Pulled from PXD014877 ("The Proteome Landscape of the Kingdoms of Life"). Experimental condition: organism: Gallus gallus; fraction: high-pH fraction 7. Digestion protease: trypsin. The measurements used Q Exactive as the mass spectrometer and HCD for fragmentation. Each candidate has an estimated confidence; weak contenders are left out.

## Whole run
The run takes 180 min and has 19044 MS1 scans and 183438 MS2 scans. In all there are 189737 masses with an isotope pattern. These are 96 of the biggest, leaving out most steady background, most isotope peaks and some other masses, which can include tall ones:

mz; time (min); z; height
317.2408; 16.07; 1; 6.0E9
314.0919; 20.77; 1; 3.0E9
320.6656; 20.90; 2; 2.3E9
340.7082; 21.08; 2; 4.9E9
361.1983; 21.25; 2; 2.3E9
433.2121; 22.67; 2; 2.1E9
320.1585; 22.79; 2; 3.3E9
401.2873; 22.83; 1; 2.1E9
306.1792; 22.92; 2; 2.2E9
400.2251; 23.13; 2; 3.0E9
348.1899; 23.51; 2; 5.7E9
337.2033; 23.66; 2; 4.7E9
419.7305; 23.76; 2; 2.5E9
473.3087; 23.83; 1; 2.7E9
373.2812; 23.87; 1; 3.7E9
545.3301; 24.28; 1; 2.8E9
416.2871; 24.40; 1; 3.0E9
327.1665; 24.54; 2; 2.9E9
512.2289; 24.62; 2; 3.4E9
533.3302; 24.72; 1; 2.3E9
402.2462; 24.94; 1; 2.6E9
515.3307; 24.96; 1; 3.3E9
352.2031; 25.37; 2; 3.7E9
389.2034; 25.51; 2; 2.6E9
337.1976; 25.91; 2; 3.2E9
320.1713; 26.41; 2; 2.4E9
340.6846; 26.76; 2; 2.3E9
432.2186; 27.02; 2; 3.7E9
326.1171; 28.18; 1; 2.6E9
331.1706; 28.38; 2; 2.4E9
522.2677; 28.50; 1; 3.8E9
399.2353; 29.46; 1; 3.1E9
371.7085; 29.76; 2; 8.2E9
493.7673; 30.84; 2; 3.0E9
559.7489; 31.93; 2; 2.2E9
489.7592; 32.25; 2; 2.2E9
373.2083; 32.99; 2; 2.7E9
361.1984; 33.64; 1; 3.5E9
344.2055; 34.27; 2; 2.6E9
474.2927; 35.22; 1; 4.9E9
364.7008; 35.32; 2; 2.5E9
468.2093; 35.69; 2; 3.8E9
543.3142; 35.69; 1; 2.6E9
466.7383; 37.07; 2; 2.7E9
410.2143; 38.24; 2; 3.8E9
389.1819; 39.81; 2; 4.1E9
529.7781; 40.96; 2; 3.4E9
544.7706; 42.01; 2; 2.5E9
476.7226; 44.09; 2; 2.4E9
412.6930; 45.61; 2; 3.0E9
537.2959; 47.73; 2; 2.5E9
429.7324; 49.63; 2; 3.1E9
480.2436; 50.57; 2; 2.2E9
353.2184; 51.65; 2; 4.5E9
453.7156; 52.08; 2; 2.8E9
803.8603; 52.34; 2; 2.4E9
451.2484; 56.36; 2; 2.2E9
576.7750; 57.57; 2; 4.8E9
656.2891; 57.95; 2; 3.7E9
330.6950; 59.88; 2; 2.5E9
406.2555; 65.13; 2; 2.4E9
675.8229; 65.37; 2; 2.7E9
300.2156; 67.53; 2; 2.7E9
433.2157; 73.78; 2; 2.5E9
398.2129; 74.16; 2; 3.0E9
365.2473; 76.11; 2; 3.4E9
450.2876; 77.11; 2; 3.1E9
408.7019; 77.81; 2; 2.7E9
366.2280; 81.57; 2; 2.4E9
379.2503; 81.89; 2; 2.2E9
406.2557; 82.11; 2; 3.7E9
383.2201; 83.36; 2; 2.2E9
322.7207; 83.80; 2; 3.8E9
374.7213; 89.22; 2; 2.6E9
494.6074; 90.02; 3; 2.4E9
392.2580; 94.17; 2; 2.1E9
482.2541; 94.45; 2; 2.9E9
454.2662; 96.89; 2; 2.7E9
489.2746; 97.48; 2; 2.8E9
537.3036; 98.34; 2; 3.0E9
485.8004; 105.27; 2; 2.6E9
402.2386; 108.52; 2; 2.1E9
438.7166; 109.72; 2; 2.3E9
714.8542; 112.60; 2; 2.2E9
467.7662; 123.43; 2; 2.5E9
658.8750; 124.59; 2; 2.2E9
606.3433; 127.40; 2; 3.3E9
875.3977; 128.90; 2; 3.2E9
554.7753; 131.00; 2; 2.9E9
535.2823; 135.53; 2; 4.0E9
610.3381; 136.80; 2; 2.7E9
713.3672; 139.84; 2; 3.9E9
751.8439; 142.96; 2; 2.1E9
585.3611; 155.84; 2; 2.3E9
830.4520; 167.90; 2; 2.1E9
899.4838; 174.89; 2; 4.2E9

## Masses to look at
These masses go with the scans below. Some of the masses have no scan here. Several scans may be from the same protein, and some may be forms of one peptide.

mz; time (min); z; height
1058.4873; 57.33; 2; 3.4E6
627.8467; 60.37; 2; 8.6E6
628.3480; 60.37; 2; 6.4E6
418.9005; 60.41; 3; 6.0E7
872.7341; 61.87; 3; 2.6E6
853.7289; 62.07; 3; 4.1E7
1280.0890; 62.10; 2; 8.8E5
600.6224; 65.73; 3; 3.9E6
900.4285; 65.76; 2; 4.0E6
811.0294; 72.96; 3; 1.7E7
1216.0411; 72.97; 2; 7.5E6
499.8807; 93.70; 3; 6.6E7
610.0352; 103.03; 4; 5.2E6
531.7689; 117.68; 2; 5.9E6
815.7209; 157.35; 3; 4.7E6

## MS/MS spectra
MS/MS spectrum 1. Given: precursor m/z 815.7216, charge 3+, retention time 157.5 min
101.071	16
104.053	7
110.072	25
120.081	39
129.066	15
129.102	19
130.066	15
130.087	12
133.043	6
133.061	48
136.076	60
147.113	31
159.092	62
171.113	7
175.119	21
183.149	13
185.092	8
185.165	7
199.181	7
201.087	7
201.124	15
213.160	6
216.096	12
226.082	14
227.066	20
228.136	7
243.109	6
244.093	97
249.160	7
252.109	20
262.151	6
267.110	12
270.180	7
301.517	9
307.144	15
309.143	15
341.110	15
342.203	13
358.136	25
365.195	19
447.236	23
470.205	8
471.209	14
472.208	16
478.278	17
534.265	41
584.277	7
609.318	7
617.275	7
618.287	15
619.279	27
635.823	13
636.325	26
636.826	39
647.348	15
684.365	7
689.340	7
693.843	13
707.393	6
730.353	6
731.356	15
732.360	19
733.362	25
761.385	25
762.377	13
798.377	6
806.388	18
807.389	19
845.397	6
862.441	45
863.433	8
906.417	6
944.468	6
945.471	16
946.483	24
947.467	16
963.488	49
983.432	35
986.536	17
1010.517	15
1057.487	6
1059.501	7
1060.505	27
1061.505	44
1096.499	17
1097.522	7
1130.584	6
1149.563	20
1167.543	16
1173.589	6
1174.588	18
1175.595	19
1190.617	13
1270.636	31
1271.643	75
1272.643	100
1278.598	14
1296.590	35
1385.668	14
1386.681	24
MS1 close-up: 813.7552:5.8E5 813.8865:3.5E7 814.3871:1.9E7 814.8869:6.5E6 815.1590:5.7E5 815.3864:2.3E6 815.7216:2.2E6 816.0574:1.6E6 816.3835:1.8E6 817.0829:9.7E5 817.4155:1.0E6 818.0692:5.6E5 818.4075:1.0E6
Peptide matches: no reliable match

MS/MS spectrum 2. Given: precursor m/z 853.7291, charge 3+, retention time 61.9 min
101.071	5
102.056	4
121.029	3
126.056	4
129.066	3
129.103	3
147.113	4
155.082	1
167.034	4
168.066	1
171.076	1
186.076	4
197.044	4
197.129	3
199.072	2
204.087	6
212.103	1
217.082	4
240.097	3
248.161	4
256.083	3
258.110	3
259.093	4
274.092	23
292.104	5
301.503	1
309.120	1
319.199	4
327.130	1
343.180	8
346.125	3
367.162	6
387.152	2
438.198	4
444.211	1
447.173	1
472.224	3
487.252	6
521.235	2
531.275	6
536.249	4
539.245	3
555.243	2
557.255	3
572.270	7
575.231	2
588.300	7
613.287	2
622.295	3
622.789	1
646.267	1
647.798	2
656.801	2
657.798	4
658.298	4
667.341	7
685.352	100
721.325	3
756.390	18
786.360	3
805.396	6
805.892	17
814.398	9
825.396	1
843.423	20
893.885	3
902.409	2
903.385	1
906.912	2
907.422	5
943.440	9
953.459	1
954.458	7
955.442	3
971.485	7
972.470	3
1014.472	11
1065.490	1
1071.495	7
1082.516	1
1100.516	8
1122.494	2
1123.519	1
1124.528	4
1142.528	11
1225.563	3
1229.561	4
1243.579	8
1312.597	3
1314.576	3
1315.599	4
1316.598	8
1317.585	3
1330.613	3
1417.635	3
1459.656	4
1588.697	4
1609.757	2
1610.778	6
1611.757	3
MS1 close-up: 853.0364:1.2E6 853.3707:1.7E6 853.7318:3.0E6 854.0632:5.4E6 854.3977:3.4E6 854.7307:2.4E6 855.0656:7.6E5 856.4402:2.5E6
Peptide matches:
#1 KDEAQLEEAGATSEEQSAPGPDATK (prob. 0.99)
From: Ankyrin repeat and MYND domain-containing protein 2 (ANKMY2, Q5ZMD2)
Peak identities: 685.352 b6, 843.423 y9, 756.390 y8, 1142.528 b11, 1014.472 b9, 814.398 b7, 943.440 b8, 343.180 b6 2+, 1316.598 y13, 1243.579 b12, 1100.516 y11, 588.300 y6, 572.270 b5, 1071.495 b10, 954.458 y10-NH3, 667.341 b6-H2O, 971.485 y10, 531.275 y5, 367.162 internal PGPD, 101.071 Imm-Q, 1459.656 b14, 319.199 y3, 1588.697 b15, 217.082 internal SE, 248.161 y2, 536.249 b10 2+, 1124.528 b11-H2O, 1229.561 y12, 102.056 Imm-E, 259.093 internal EE, 147.113 y1, 438.198 internal PGPDA, 721.325 b14-H2O 2+, 622.295 b12 2+, 539.245 internal PGPDAT, 893.885 b17-NH3 2+, 258.110 internal EQ, 129.103 y1-H2O, 1225.563 b12-H2O, 472.224 b8 2+, 1312.597 b13-H2O, 129.066 internal AG, 240.097 internal EQ-H2O, 346.125 internal SEE, 1417.635 y14, 1330.613 b13, 613.287 b12-H2O 2+, 555.243 b5-NH3, 199.072 internal SE-H2O, 656.801 b13-H2O 2+, 387.152 internal EEQ, 902.409 b17 2+, 1082.516 y11-H2O, 447.173 internal TSEE, 444.211 b4, 953.459 y10-H2O, 155.082 internal PG

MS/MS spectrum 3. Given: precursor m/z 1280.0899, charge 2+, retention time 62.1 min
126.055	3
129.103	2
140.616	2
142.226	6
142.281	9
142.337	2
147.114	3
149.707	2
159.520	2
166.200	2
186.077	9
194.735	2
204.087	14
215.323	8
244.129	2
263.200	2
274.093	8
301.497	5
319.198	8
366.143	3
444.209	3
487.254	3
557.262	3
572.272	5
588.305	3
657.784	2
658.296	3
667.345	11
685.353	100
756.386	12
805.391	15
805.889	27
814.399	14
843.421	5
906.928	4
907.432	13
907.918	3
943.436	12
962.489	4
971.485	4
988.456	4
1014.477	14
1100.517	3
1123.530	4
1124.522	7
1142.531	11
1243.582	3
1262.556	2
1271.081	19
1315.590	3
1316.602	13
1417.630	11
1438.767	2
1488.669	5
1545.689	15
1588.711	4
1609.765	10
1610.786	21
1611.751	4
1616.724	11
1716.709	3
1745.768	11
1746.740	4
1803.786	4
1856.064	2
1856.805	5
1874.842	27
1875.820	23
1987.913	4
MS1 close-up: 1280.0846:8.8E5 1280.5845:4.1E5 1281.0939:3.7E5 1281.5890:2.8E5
Same neutral mass as scan 2, at another charge and at about the same time. Shared peaks include that scan's y3, y6, y8, y9, y10, y11, y13 and y14.
Peptide matches:
#1 KDEAQLEEAGATSEEQSAPGPDATK (prob. 0.99)
From: Ankyrin repeat and MYND domain-containing protein 2 (ANKMY2, Q5ZMD2)
Peak identities: 685.353 b6, 1874.842 b18, 1271.081 p-H2O 2+, 1545.689 y16, 1014.477 b9, 814.399 b7, 1316.602 y13, 756.386 y8, 943.436 b8, 1745.768 y18, 1616.724 y17, 1417.630 y14, 667.345 b6-H2O, 1142.531 b11, 319.198 y3, 1124.522 b11-H2O, 843.421 y9, 1488.669 y15, 1856.805 b18-H2O, 572.272 b5, 1987.913 y20, 1803.786 b17, 971.485 y10, 1588.711 b15, 1243.582 b12, 588.305 y6, 444.209 b4, 147.114 y1, 1100.517 y11, 244.129 b2, 129.103 y1-H2O

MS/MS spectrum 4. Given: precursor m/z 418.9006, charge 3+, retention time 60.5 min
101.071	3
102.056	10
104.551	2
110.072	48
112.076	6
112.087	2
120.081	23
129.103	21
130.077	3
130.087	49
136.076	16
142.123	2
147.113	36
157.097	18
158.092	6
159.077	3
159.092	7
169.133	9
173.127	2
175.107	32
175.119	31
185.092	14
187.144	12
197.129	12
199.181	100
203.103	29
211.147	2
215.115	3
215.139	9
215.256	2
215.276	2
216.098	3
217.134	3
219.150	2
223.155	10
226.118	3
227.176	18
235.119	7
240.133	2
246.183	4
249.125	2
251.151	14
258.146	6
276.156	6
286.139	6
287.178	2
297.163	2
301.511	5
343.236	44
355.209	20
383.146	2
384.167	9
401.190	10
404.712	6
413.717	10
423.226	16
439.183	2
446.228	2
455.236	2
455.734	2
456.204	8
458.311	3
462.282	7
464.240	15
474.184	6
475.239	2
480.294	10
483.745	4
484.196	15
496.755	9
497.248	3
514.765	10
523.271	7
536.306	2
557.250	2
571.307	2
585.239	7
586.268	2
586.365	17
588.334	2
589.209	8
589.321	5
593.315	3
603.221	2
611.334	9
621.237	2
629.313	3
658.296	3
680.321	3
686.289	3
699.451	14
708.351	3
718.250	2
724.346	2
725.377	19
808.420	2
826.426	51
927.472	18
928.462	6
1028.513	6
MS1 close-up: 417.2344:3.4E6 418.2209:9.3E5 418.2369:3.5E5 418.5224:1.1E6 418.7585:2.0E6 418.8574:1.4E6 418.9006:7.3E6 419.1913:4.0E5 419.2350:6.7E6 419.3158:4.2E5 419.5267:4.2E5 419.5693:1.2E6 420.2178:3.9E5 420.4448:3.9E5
Peptide matches:
#1 IITTTNMHPVK (prob. 0.99)
From: Ankyrin repeat and MYND domain-containing protein 2 (ANKMY2, Q5ZMD2)
Peak identities: 199.181 a2, 826.426 y7, 130.087 y1-NH3, 110.072 Imm-H, 343.236 y3, 147.113 y1, 175.107 internal TT-CO, 203.103 internal TT, 129.103 y1-H2O, 725.377 y6, 227.176 b2, 927.472 y8, 484.196 internal TNMH, 464.240 y8 2+, 185.092 internal TT-H2O, 197.129 internal PV, 187.144 internal IT-CO, 480.294 y4, 413.717 y7 2+, 514.765 y9 2+, 611.334 y5, 169.133 internal PV-CO, 215.139 internal IT, 462.282 y4-H2O, 235.119 internal HP, 1028.513 y9, 404.712 y7-H2O 2+, 246.183 y2, 216.098 internal TN, 708.351 y6-NH3, 455.734 y8-H2O 2+ isotope, 455.236 y8-H2O 2+, 808.420 y7-H2O, 571.307 y10 2+

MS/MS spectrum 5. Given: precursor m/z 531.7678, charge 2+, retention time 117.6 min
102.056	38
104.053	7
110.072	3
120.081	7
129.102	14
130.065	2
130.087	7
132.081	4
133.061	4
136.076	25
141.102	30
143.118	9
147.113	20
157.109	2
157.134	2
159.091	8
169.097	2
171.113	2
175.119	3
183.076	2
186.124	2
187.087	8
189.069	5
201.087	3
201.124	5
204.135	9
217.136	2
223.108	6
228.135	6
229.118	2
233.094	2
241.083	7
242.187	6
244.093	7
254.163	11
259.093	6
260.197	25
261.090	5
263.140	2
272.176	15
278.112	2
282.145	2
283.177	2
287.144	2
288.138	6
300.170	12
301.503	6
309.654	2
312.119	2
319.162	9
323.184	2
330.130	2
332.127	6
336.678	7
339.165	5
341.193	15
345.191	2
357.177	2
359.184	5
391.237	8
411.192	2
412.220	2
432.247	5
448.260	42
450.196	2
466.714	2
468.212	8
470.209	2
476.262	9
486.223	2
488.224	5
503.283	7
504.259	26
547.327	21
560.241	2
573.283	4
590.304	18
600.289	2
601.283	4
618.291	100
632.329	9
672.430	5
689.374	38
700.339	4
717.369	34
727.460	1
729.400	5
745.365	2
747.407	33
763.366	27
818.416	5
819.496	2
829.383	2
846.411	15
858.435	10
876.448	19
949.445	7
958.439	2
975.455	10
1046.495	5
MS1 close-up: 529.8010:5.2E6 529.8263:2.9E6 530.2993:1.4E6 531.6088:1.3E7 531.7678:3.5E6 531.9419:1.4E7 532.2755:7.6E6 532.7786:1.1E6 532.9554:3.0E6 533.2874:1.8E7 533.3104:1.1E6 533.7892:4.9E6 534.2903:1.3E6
Peptide matches:
#1 LWMEALDGK (prob. 0.99)
From: Rho GTPase-activating protein 10 (ARHGAP10, A0A8V0XLZ2)
Peak identities: 102.056 Imm-E, 763.366 y7, 147.113 y1, 272.176 a2, 129.102 y1-H2O, 300.170 b2, 632.329 y6, 204.135 y2, 319.162 y3, 159.091 Imm-W, 130.087 y1-NH3, 104.053 Imm-M, 503.283 y5, 949.445 y8, 432.247 y4, 466.714 y8-NH3 2+, 186.124 y2-H2O
Likely co-fragmented peptide: RPSYNVEEAVGMLK (3+), giving 254.163 b2, 260.197 y2, 341.193 b3, 391.237 y3, 448.260 y4, 504.259 b4, 547.327 y5, 717.369 b6, 747.407 y7, 846.411 b7, 876.448 y8, 975.455 b8, 1046.495 b9

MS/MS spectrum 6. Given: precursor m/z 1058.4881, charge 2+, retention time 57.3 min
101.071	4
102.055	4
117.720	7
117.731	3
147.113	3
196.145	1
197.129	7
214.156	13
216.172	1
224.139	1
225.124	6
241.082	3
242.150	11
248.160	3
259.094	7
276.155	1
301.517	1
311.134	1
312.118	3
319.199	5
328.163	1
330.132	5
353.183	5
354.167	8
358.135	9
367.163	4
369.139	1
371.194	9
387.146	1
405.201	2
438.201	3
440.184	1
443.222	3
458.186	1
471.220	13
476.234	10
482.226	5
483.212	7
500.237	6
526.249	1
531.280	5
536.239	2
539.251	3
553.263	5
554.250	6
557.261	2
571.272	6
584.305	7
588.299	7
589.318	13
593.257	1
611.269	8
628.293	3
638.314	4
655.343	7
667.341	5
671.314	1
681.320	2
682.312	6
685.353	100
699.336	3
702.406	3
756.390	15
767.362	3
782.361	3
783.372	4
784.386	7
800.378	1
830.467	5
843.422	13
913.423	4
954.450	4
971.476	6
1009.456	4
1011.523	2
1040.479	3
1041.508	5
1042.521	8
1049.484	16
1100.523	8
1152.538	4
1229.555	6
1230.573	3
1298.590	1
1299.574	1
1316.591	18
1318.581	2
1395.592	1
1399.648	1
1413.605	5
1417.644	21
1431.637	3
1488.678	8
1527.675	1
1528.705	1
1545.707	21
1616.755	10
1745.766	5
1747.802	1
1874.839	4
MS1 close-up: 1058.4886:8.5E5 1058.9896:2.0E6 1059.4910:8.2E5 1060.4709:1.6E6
Relative to scan 3, this peptide measures about 443.20 Da lighter. Shared peaks include that scan's y10, y11, y13, y14, y15, y16, y17 and y18. Shifted by that mass: scan 3's b6 to 242.150 (b2 here), b7 to 371.194 (b3 here), b8 to 500.237 (b4 here), b9 to 571.272 (b5 here), b11 to 699.336 (b7 here).
Peptide matches:
#1 QLEEAGATSEEQSAPGPDATK (prob. 0.99)
From: Ankyrin repeat and MYND domain-containing protein 2 (ANKMY2, Q5ZMD2)
Peak identities: 685.353 y7, 1417.644 y14, 1545.707 y16, 1316.591 y13, 1049.484 p-H2O 2+, 756.390 y8, 843.422 y9, 214.156 a2, 242.150 b2, 1616.755 y17, 371.194 b3, 1488.678 y15, 354.167 b3-NH3, 1100.523 y11, 611.269 b6-NH3, 259.094 internal EE, 483.212 b4-NH3, 588.299 y6, 971.476 y10, 1229.555 y12, 225.124 b2-NH3, 571.272 b5, 682.312 b7-NH3, 554.250 b5-NH3, 500.237 b4, 353.183 b3-H2O, 482.226 b4-H2O, 667.341 y7-H2O, 330.132 internal EEA, 553.263 b5-H2O, 1745.766 y18, 531.280 y5, 1413.605 b14-H2O, 319.199 y3, 367.163 internal PGPD, 102.055 Imm-E, 1874.839 y19, 101.071 a1, 954.450 y10-NH3, 539.251 internal PGPDAT, 699.336 b7, 312.118 internal EEA-H2O, 241.082 internal EE-H2O, 628.293 b6, 248.160 y2, 147.113 y1, 438.201 internal PGPDA, 782.361 b8-H2O, 1431.637 b14, 681.320 b7-H2O, 1528.705 b15, 224.139 b2-H2O, 1527.675 y16-H2O, 1399.648 y14-H2O, 800.378 b8, 1299.574 y13-NH3, 1298.590 y13-H2O

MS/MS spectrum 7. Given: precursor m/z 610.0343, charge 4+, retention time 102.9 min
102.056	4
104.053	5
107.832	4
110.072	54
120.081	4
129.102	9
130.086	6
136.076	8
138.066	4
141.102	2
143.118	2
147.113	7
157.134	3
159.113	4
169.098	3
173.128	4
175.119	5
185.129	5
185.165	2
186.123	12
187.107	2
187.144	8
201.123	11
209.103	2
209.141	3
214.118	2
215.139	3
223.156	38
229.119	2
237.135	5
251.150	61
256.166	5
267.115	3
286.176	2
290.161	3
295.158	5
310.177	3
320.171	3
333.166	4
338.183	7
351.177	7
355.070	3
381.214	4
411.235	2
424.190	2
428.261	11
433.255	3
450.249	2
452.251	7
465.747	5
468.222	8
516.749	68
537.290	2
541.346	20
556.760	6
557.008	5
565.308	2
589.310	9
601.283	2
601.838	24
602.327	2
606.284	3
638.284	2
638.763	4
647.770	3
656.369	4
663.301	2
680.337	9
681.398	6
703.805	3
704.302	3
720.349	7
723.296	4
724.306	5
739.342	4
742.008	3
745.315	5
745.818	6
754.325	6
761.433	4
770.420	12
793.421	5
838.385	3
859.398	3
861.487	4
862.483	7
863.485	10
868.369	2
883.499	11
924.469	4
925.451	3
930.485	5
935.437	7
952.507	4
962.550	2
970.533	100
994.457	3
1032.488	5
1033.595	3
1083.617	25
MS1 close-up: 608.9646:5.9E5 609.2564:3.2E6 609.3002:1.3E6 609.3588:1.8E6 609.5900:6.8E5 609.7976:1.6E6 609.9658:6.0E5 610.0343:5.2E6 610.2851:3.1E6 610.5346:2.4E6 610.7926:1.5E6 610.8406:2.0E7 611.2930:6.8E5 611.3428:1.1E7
Peptide matches:
#1 NVHVNC[+57.0215]LDEHGMTPLMHAAYK (prob. 0.99)
From: Ankyrin repeat and MYND domain-containing protein 2 (ANKMY2, Q5ZMD2)
Peak identities: 110.072 Imm-H, 186.123 a2, 589.310 y5, 129.102 y1-H2O, 136.076 Imm-Y, 452.251 y4, 147.113 y1, 351.177 b3, 720.349 y6, 754.325 b13 2+, 556.760 y19 4+, 130.086 y1-NH3, 745.818 b13-NH3 2+, 557.008 y19 4+ isotope, 745.315 b13-H2O 2+, 104.053 Imm-M, 465.747 y8 2+, 295.158 y5 2+, 930.485 y8, 102.056 Imm-E, 381.214 y3, 333.166 b3-H2O, 310.177 y2, 994.457 y17 2+, 859.398 b15 2+, 742.008 y19 3+, 704.302 b12 2+ isotope, 703.805 b12 2+, 450.249 b4, 214.118 b2, 638.284 b11 2+, 663.301 y17 3+
Likely co-fragmented peptide: HLSINDLPVGR (2+), giving 175.119 y1, 251.150 b2, 338.183 b3, 428.261 y4, 541.346 y5, 565.308 b5, 656.369 y6, 680.337 b6, 770.420 y7, 793.421 b7, 883.499 y8, 970.533 y9, 1083.617 y10

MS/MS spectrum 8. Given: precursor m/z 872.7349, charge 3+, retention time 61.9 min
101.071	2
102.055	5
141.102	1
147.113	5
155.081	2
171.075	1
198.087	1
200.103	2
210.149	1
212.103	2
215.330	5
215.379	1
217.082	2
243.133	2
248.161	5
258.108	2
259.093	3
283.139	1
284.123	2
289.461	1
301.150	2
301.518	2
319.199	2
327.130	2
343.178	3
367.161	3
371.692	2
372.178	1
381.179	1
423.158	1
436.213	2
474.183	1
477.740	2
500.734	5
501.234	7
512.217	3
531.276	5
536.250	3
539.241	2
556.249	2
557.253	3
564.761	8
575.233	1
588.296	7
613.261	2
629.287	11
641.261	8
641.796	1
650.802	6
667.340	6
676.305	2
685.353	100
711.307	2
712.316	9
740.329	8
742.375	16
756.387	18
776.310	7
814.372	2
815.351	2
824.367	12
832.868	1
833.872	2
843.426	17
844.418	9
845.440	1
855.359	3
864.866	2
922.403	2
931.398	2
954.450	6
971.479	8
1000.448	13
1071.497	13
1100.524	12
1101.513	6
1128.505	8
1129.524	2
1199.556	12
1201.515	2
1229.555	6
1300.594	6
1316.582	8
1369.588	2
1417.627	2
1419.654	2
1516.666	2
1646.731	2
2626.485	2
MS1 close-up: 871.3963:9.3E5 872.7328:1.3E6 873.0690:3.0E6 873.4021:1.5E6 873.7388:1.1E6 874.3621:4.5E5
Peptide matches:
#1 K[+57.0215]DEAQLEEAGATSEEQSAPGPDATK (prob. 0.40)
#2 [+57.0215]-KDEAQLEEAGATSEEQSAPGPDATK (prob. 0.35)
#3 something else (prob. 0.25)
The site of the modification is ambiguous.
From: Ankyrin repeat and MYND domain-containing protein 2 (ANKMY2, Q5ZMD2), if the peptide is right
Peak identities (top candidate): 685.353 y7, 756.387 y8, 843.426 y9, 742.375 b6, 1000.448 b8, 1071.497 b9, 1199.556 b11, 1100.524 y11, 629.287 b5, 1316.582 y13, 971.479 y10, 1128.505 b10, 564.761 b10 2+, 588.296 y6, 501.234 b4, 667.340 y7-H2O, 954.450 y10-NH3, 1300.594 b12, 1229.555 y12, 650.802 b12 2+, 531.276 y5, 102.055 Imm-E, 147.113 y1, 500.734 b8 2+, 248.161 y2, 343.178 y7 2+, 259.093 internal EE, 367.161 internal PGPD, 536.250 b9 2+, 301.150 b2, 1417.627 y14, 556.249 b10-NH3 2+, 814.372 b15-H2O 2+, 436.213 b7 2+, 319.199 y3, 922.403 b17-NH3 2+, 371.692 b6 2+, 1516.666 b14, 864.866 y18-NH3 2+, 217.082 internal SE, 155.081 internal PG, 200.103 internal AQ, 284.123 b2-NH3, 101.071 Imm-Q, 258.108 internal EQ, 243.133 internal LE, 283.139 b2-H2O, 372.178 internal LEE, 641.796 b12-H2O 2+, 474.183 internal SEEQ

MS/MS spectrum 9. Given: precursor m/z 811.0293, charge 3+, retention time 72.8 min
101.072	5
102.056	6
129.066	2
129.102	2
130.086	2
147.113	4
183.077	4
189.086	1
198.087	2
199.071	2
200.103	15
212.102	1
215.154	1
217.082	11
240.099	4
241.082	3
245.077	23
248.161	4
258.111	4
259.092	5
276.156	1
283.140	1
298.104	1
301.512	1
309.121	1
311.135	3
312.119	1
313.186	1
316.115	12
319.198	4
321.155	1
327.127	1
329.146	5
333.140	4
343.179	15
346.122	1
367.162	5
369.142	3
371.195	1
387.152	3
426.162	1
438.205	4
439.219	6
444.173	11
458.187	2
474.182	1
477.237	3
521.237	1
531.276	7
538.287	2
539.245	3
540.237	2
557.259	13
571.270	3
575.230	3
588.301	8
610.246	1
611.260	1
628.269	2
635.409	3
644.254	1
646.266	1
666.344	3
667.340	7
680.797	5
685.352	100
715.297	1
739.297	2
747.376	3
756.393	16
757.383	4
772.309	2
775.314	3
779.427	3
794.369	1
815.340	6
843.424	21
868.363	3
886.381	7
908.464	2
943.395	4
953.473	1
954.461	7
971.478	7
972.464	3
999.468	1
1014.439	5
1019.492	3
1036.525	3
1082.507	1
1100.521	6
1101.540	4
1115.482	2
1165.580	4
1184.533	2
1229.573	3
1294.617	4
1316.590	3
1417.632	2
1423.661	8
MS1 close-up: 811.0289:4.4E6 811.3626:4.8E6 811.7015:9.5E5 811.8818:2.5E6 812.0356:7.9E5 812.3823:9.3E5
Compared with scan 3, this peptide measures about 128.10 Da lighter. The peaks in common include scan 3's y3, y6, y8, y9, y10, y11, y13 and y14. Shifted by that mass: that scan's b4 to 316.115 (b3 here), b5 to 444.173 (b4 here), b6 to 557.259 (b5 here), b8 to 815.340 (b7 here), b9 to 886.381 (b8 here).
Peptide matches:
#1 DEAQLEEAGATSEEQSAPGPDATK (prob. 0.99)
From: Ankyrin repeat and MYND domain-containing protein 2 (ANKMY2, Q5ZMD2)
Peak identities: 685.352 y7, 245.077 b2, 843.424 y9, 756.393 y8, 343.179 y7 2+, 200.103 internal AQ, 557.259 b5, 316.115 b3, 444.173 b4, 217.082 a2, 588.301 y6, 531.276 y5, 886.381 b8, 667.340 y7-H2O, 971.478 y10, 954.461 y10-NH3, 815.340 b7, 102.056 Imm-E, 1100.521 y11, 101.072 Imm-Q, 367.162 internal PGPD, 1014.439 b10, 329.146 internal EAQ, 259.092 internal EE, 147.113 y1, 943.395 b9, 258.111 internal EQ, 240.099 internal EQ-H2O, 319.198 y3, 248.161 y2, 571.270 y6-NH3, 539.245 b5-H2O, 1316.590 y13, 369.142 internal EEQ-H2O, 477.237 y10-H2O 2+, 387.152 internal EEQ, 1229.573 y12, 241.082 internal EE-H2O, 868.363 b8-H2O, 311.135 internal EAQ-H2O, 1115.482 b11, 129.066 internal AG, 540.237 b5-NH3, 1417.632 y14, 130.086 y1-NH3, 129.102 y1-H2O, 474.182 internal SEEQ, 346.122 internal SEE, 426.162 b4-H2O, 1082.507 y11-H2O, 313.186 internal AQL, 189.086 internal TS, 371.195 internal QLE, 953.473 y10-H2O, 298.104 b3-H2O

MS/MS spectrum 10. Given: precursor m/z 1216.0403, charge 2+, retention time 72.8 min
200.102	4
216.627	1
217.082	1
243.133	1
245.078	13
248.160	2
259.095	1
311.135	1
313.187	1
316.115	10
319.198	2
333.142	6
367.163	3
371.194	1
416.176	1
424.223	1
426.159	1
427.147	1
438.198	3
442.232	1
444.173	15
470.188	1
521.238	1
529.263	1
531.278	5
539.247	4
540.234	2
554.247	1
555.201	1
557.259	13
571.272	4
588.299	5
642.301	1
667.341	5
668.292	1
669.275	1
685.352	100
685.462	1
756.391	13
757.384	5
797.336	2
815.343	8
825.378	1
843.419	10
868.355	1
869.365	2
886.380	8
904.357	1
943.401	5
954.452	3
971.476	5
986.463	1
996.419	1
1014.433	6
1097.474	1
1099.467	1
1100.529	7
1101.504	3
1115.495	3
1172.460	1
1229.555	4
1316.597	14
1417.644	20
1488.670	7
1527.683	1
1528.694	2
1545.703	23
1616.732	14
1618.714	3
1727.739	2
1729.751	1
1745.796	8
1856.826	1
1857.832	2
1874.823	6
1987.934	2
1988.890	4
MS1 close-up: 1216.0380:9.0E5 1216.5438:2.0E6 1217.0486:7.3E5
Same neutral mass as scan 9, at another charge and at about the same time. Recurring here: scan 9's y7, y8, y9, y10, y11, y12, y13 and y14.
Peptide matches:
#1 DEAQLEEAGATSEEQSAPGPDATK (prob. 0.99)
From: Ankyrin repeat and MYND domain-containing protein 2 (ANKMY2, Q5ZMD2)
Peak identities: 685.352 y7, 1545.703 y16, 1417.644 y14, 444.173 b4, 1316.597 y13, 1616.732 y17, 756.391 y8, 557.259 b5, 245.078 b2, 316.115 b3, 843.419 y9, 1745.796 y18, 815.343 b7, 886.380 b8, 1488.670 y15, 1100.529 y11, 1874.823 y19, 1014.433 b10, 667.341 y7-H2O, 971.476 y10, 588.299 y6, 943.401 b9, 531.278 y5, 539.247 b5-H2O, 571.272 y6-NH3, 200.102 internal AQ, 1229.555 y12, 438.198 internal PGPDA, 954.452 y10-NH3, 367.163 internal PGPD, 1115.495 b11, 540.234 b5-NH3, 248.160 y2, 1528.694 y16-NH3, 1987.934 y20, 1857.832 y19-H2O isotope, 797.336 b7-H2O, 869.365 b8-NH3, 319.198 y3, 217.082 a2, 668.292 b6-H2O, 996.419 b10-H2O, 669.275 b6-NH3, 416.176 a4, 442.232 internal EAQL, 1097.474 b11-H2O, 1856.826 y19-H2O, 371.194 internal QLE, 529.263 a5, 1527.683 y16-H2O, 426.159 b4-H2O, 259.095 internal EE, 313.187 internal AQL, 243.133 internal LE, 427.147 b4-NH3

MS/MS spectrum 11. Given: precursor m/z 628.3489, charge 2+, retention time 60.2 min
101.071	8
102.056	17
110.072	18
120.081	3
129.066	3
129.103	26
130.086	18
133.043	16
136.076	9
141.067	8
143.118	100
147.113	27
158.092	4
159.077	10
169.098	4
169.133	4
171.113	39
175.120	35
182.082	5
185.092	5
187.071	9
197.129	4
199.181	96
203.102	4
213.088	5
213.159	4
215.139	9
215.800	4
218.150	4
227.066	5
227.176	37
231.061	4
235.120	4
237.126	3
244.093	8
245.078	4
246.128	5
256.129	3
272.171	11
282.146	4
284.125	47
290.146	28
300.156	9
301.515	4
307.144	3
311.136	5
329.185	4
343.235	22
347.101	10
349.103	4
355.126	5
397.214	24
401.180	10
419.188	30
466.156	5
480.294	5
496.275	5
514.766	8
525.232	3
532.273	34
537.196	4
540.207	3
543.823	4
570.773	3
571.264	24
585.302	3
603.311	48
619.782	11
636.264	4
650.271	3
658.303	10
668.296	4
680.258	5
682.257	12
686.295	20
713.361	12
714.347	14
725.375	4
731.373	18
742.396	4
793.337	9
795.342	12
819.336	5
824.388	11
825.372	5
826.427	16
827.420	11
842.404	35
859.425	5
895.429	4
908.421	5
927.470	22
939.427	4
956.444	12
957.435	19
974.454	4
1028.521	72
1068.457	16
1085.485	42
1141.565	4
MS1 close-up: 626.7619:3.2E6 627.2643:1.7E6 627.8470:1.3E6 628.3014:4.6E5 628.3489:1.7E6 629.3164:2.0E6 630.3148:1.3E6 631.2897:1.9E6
Peptide matches:
#1 IITTTNMHPVK at M+1 (prob. 0.99)
From: Ankyrin repeat and MYND domain-containing protein 2 (ANKMY2, Q5ZMD2)
Peak identities: 199.181 a2, 1028.521 y9, 227.176 b2, 147.113 y1, 129.103 y1-H2O, 343.235 y3, 927.470 y8, 130.086 y1-NH3, 110.072 Imm-H, 826.427 y7, 514.766 y9 2+, 480.294 y4, 725.375 y6, 895.429 b8-NH3

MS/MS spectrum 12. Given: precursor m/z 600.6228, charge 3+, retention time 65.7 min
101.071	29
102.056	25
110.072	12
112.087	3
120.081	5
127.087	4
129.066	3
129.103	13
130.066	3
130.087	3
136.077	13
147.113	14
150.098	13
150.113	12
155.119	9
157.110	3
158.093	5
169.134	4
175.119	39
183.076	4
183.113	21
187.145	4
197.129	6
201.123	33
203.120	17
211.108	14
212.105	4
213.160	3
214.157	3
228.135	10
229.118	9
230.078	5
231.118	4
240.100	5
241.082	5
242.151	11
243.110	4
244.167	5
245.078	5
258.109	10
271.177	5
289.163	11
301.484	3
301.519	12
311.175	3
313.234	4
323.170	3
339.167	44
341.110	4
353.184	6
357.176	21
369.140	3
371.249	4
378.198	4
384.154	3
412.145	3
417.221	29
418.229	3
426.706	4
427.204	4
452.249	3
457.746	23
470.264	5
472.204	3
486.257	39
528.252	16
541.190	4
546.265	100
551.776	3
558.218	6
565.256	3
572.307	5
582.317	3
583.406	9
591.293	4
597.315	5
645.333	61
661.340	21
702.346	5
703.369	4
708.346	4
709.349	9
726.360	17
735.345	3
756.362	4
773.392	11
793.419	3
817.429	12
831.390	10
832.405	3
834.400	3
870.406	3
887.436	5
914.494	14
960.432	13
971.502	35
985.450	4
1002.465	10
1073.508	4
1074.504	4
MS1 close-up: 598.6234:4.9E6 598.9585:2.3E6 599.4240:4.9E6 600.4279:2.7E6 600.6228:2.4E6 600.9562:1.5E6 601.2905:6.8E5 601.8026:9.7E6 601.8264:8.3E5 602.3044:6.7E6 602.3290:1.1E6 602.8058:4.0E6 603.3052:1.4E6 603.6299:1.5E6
Peptide matches:
#1 EVQLQEADNQVEQNR (prob. 0.99)
From: Rho GTPase-activating protein 10 (ARHGAP10, A0A8V0XLZ2)
Peak identities: 546.265 y4, 645.333 y5, 339.167 b3-H2O, 175.119 y1, 201.123 a2, 417.221 y3, 101.071 Imm-Q, 102.056 a1, 357.176 b3, 528.252 y4-H2O, 211.108 b2-H2O, 289.163 y2, 773.392 y6, 242.151 internal QL, 258.109 internal QE, 1002.465 y8, 228.135 internal VQ, 709.349 b6-H2O, 229.118 b2, 240.100 internal QE-H2O, 230.078 internal DN, 470.264 b4, 158.093 y1-NH3, 887.436 y7, 378.198 y6-H2O 2+, 1074.504 y9 isotope, 243.110 internal NQ, 756.362 y6-NH3, 1073.508 y9, 452.249 b4-H2O, 112.087 Imm-R-NH3, 214.157 internal QL-CO, 870.406 y7-NH3, 323.170 y5 2+, 157.110 y1-H2O

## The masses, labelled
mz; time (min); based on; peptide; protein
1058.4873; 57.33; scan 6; QLEEAGATSEEQSAPGPDATK; ANKMY2
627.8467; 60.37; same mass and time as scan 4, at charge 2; IITTTNMHPVK; ANKMY2
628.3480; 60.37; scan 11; IITTTNMHPVK at M+1; ANKMY2
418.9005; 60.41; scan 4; IITTTNMHPVK; ANKMY2
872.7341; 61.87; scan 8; K[+57.0215]DEAQLEEAGATSEEQSAPGPDATK (only a guess); ANKMY2, if the peptide is right
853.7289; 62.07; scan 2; KDEAQLEEAGATSEEQSAPGPDATK; ANKMY2
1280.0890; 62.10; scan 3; KDEAQLEEAGATSEEQSAPGPDATK; ANKMY2
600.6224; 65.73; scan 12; EVQLQEADNQVEQNR; ARHGAP10
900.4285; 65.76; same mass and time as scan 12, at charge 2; EVQLQEADNQVEQNR; ARHGAP10
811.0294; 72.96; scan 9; DEAQLEEAGATSEEQSAPGPDATK; ANKMY2
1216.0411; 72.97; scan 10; DEAQLEEAGATSEEQSAPGPDATK; ANKMY2
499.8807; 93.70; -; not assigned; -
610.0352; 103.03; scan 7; NVHVNC[+57.0215]LDEHGMTPLMHAAYK; ANKMY2
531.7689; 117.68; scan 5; LWMEALDGK; ARHGAP10
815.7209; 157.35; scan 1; not assigned; -

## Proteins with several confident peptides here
- Scans 2, 3, 4, 6, 7, 9, 10 and 11: 5 peptides of Ankyrin repeat and MYND domain-containing protein 2 (ANKMY2, Q5ZMD2). These scans cover residues 36-56, 167-177 and 384-408 of its 460 residues. Scan 8 may belong here too.
- Scans 5 and 12: 2 peptides of Rho GTPase-activating protein 10 (ARHGAP10, A0A8V0XLZ2). These scans cover residues 157-171 and 362-370 of its 799 residues.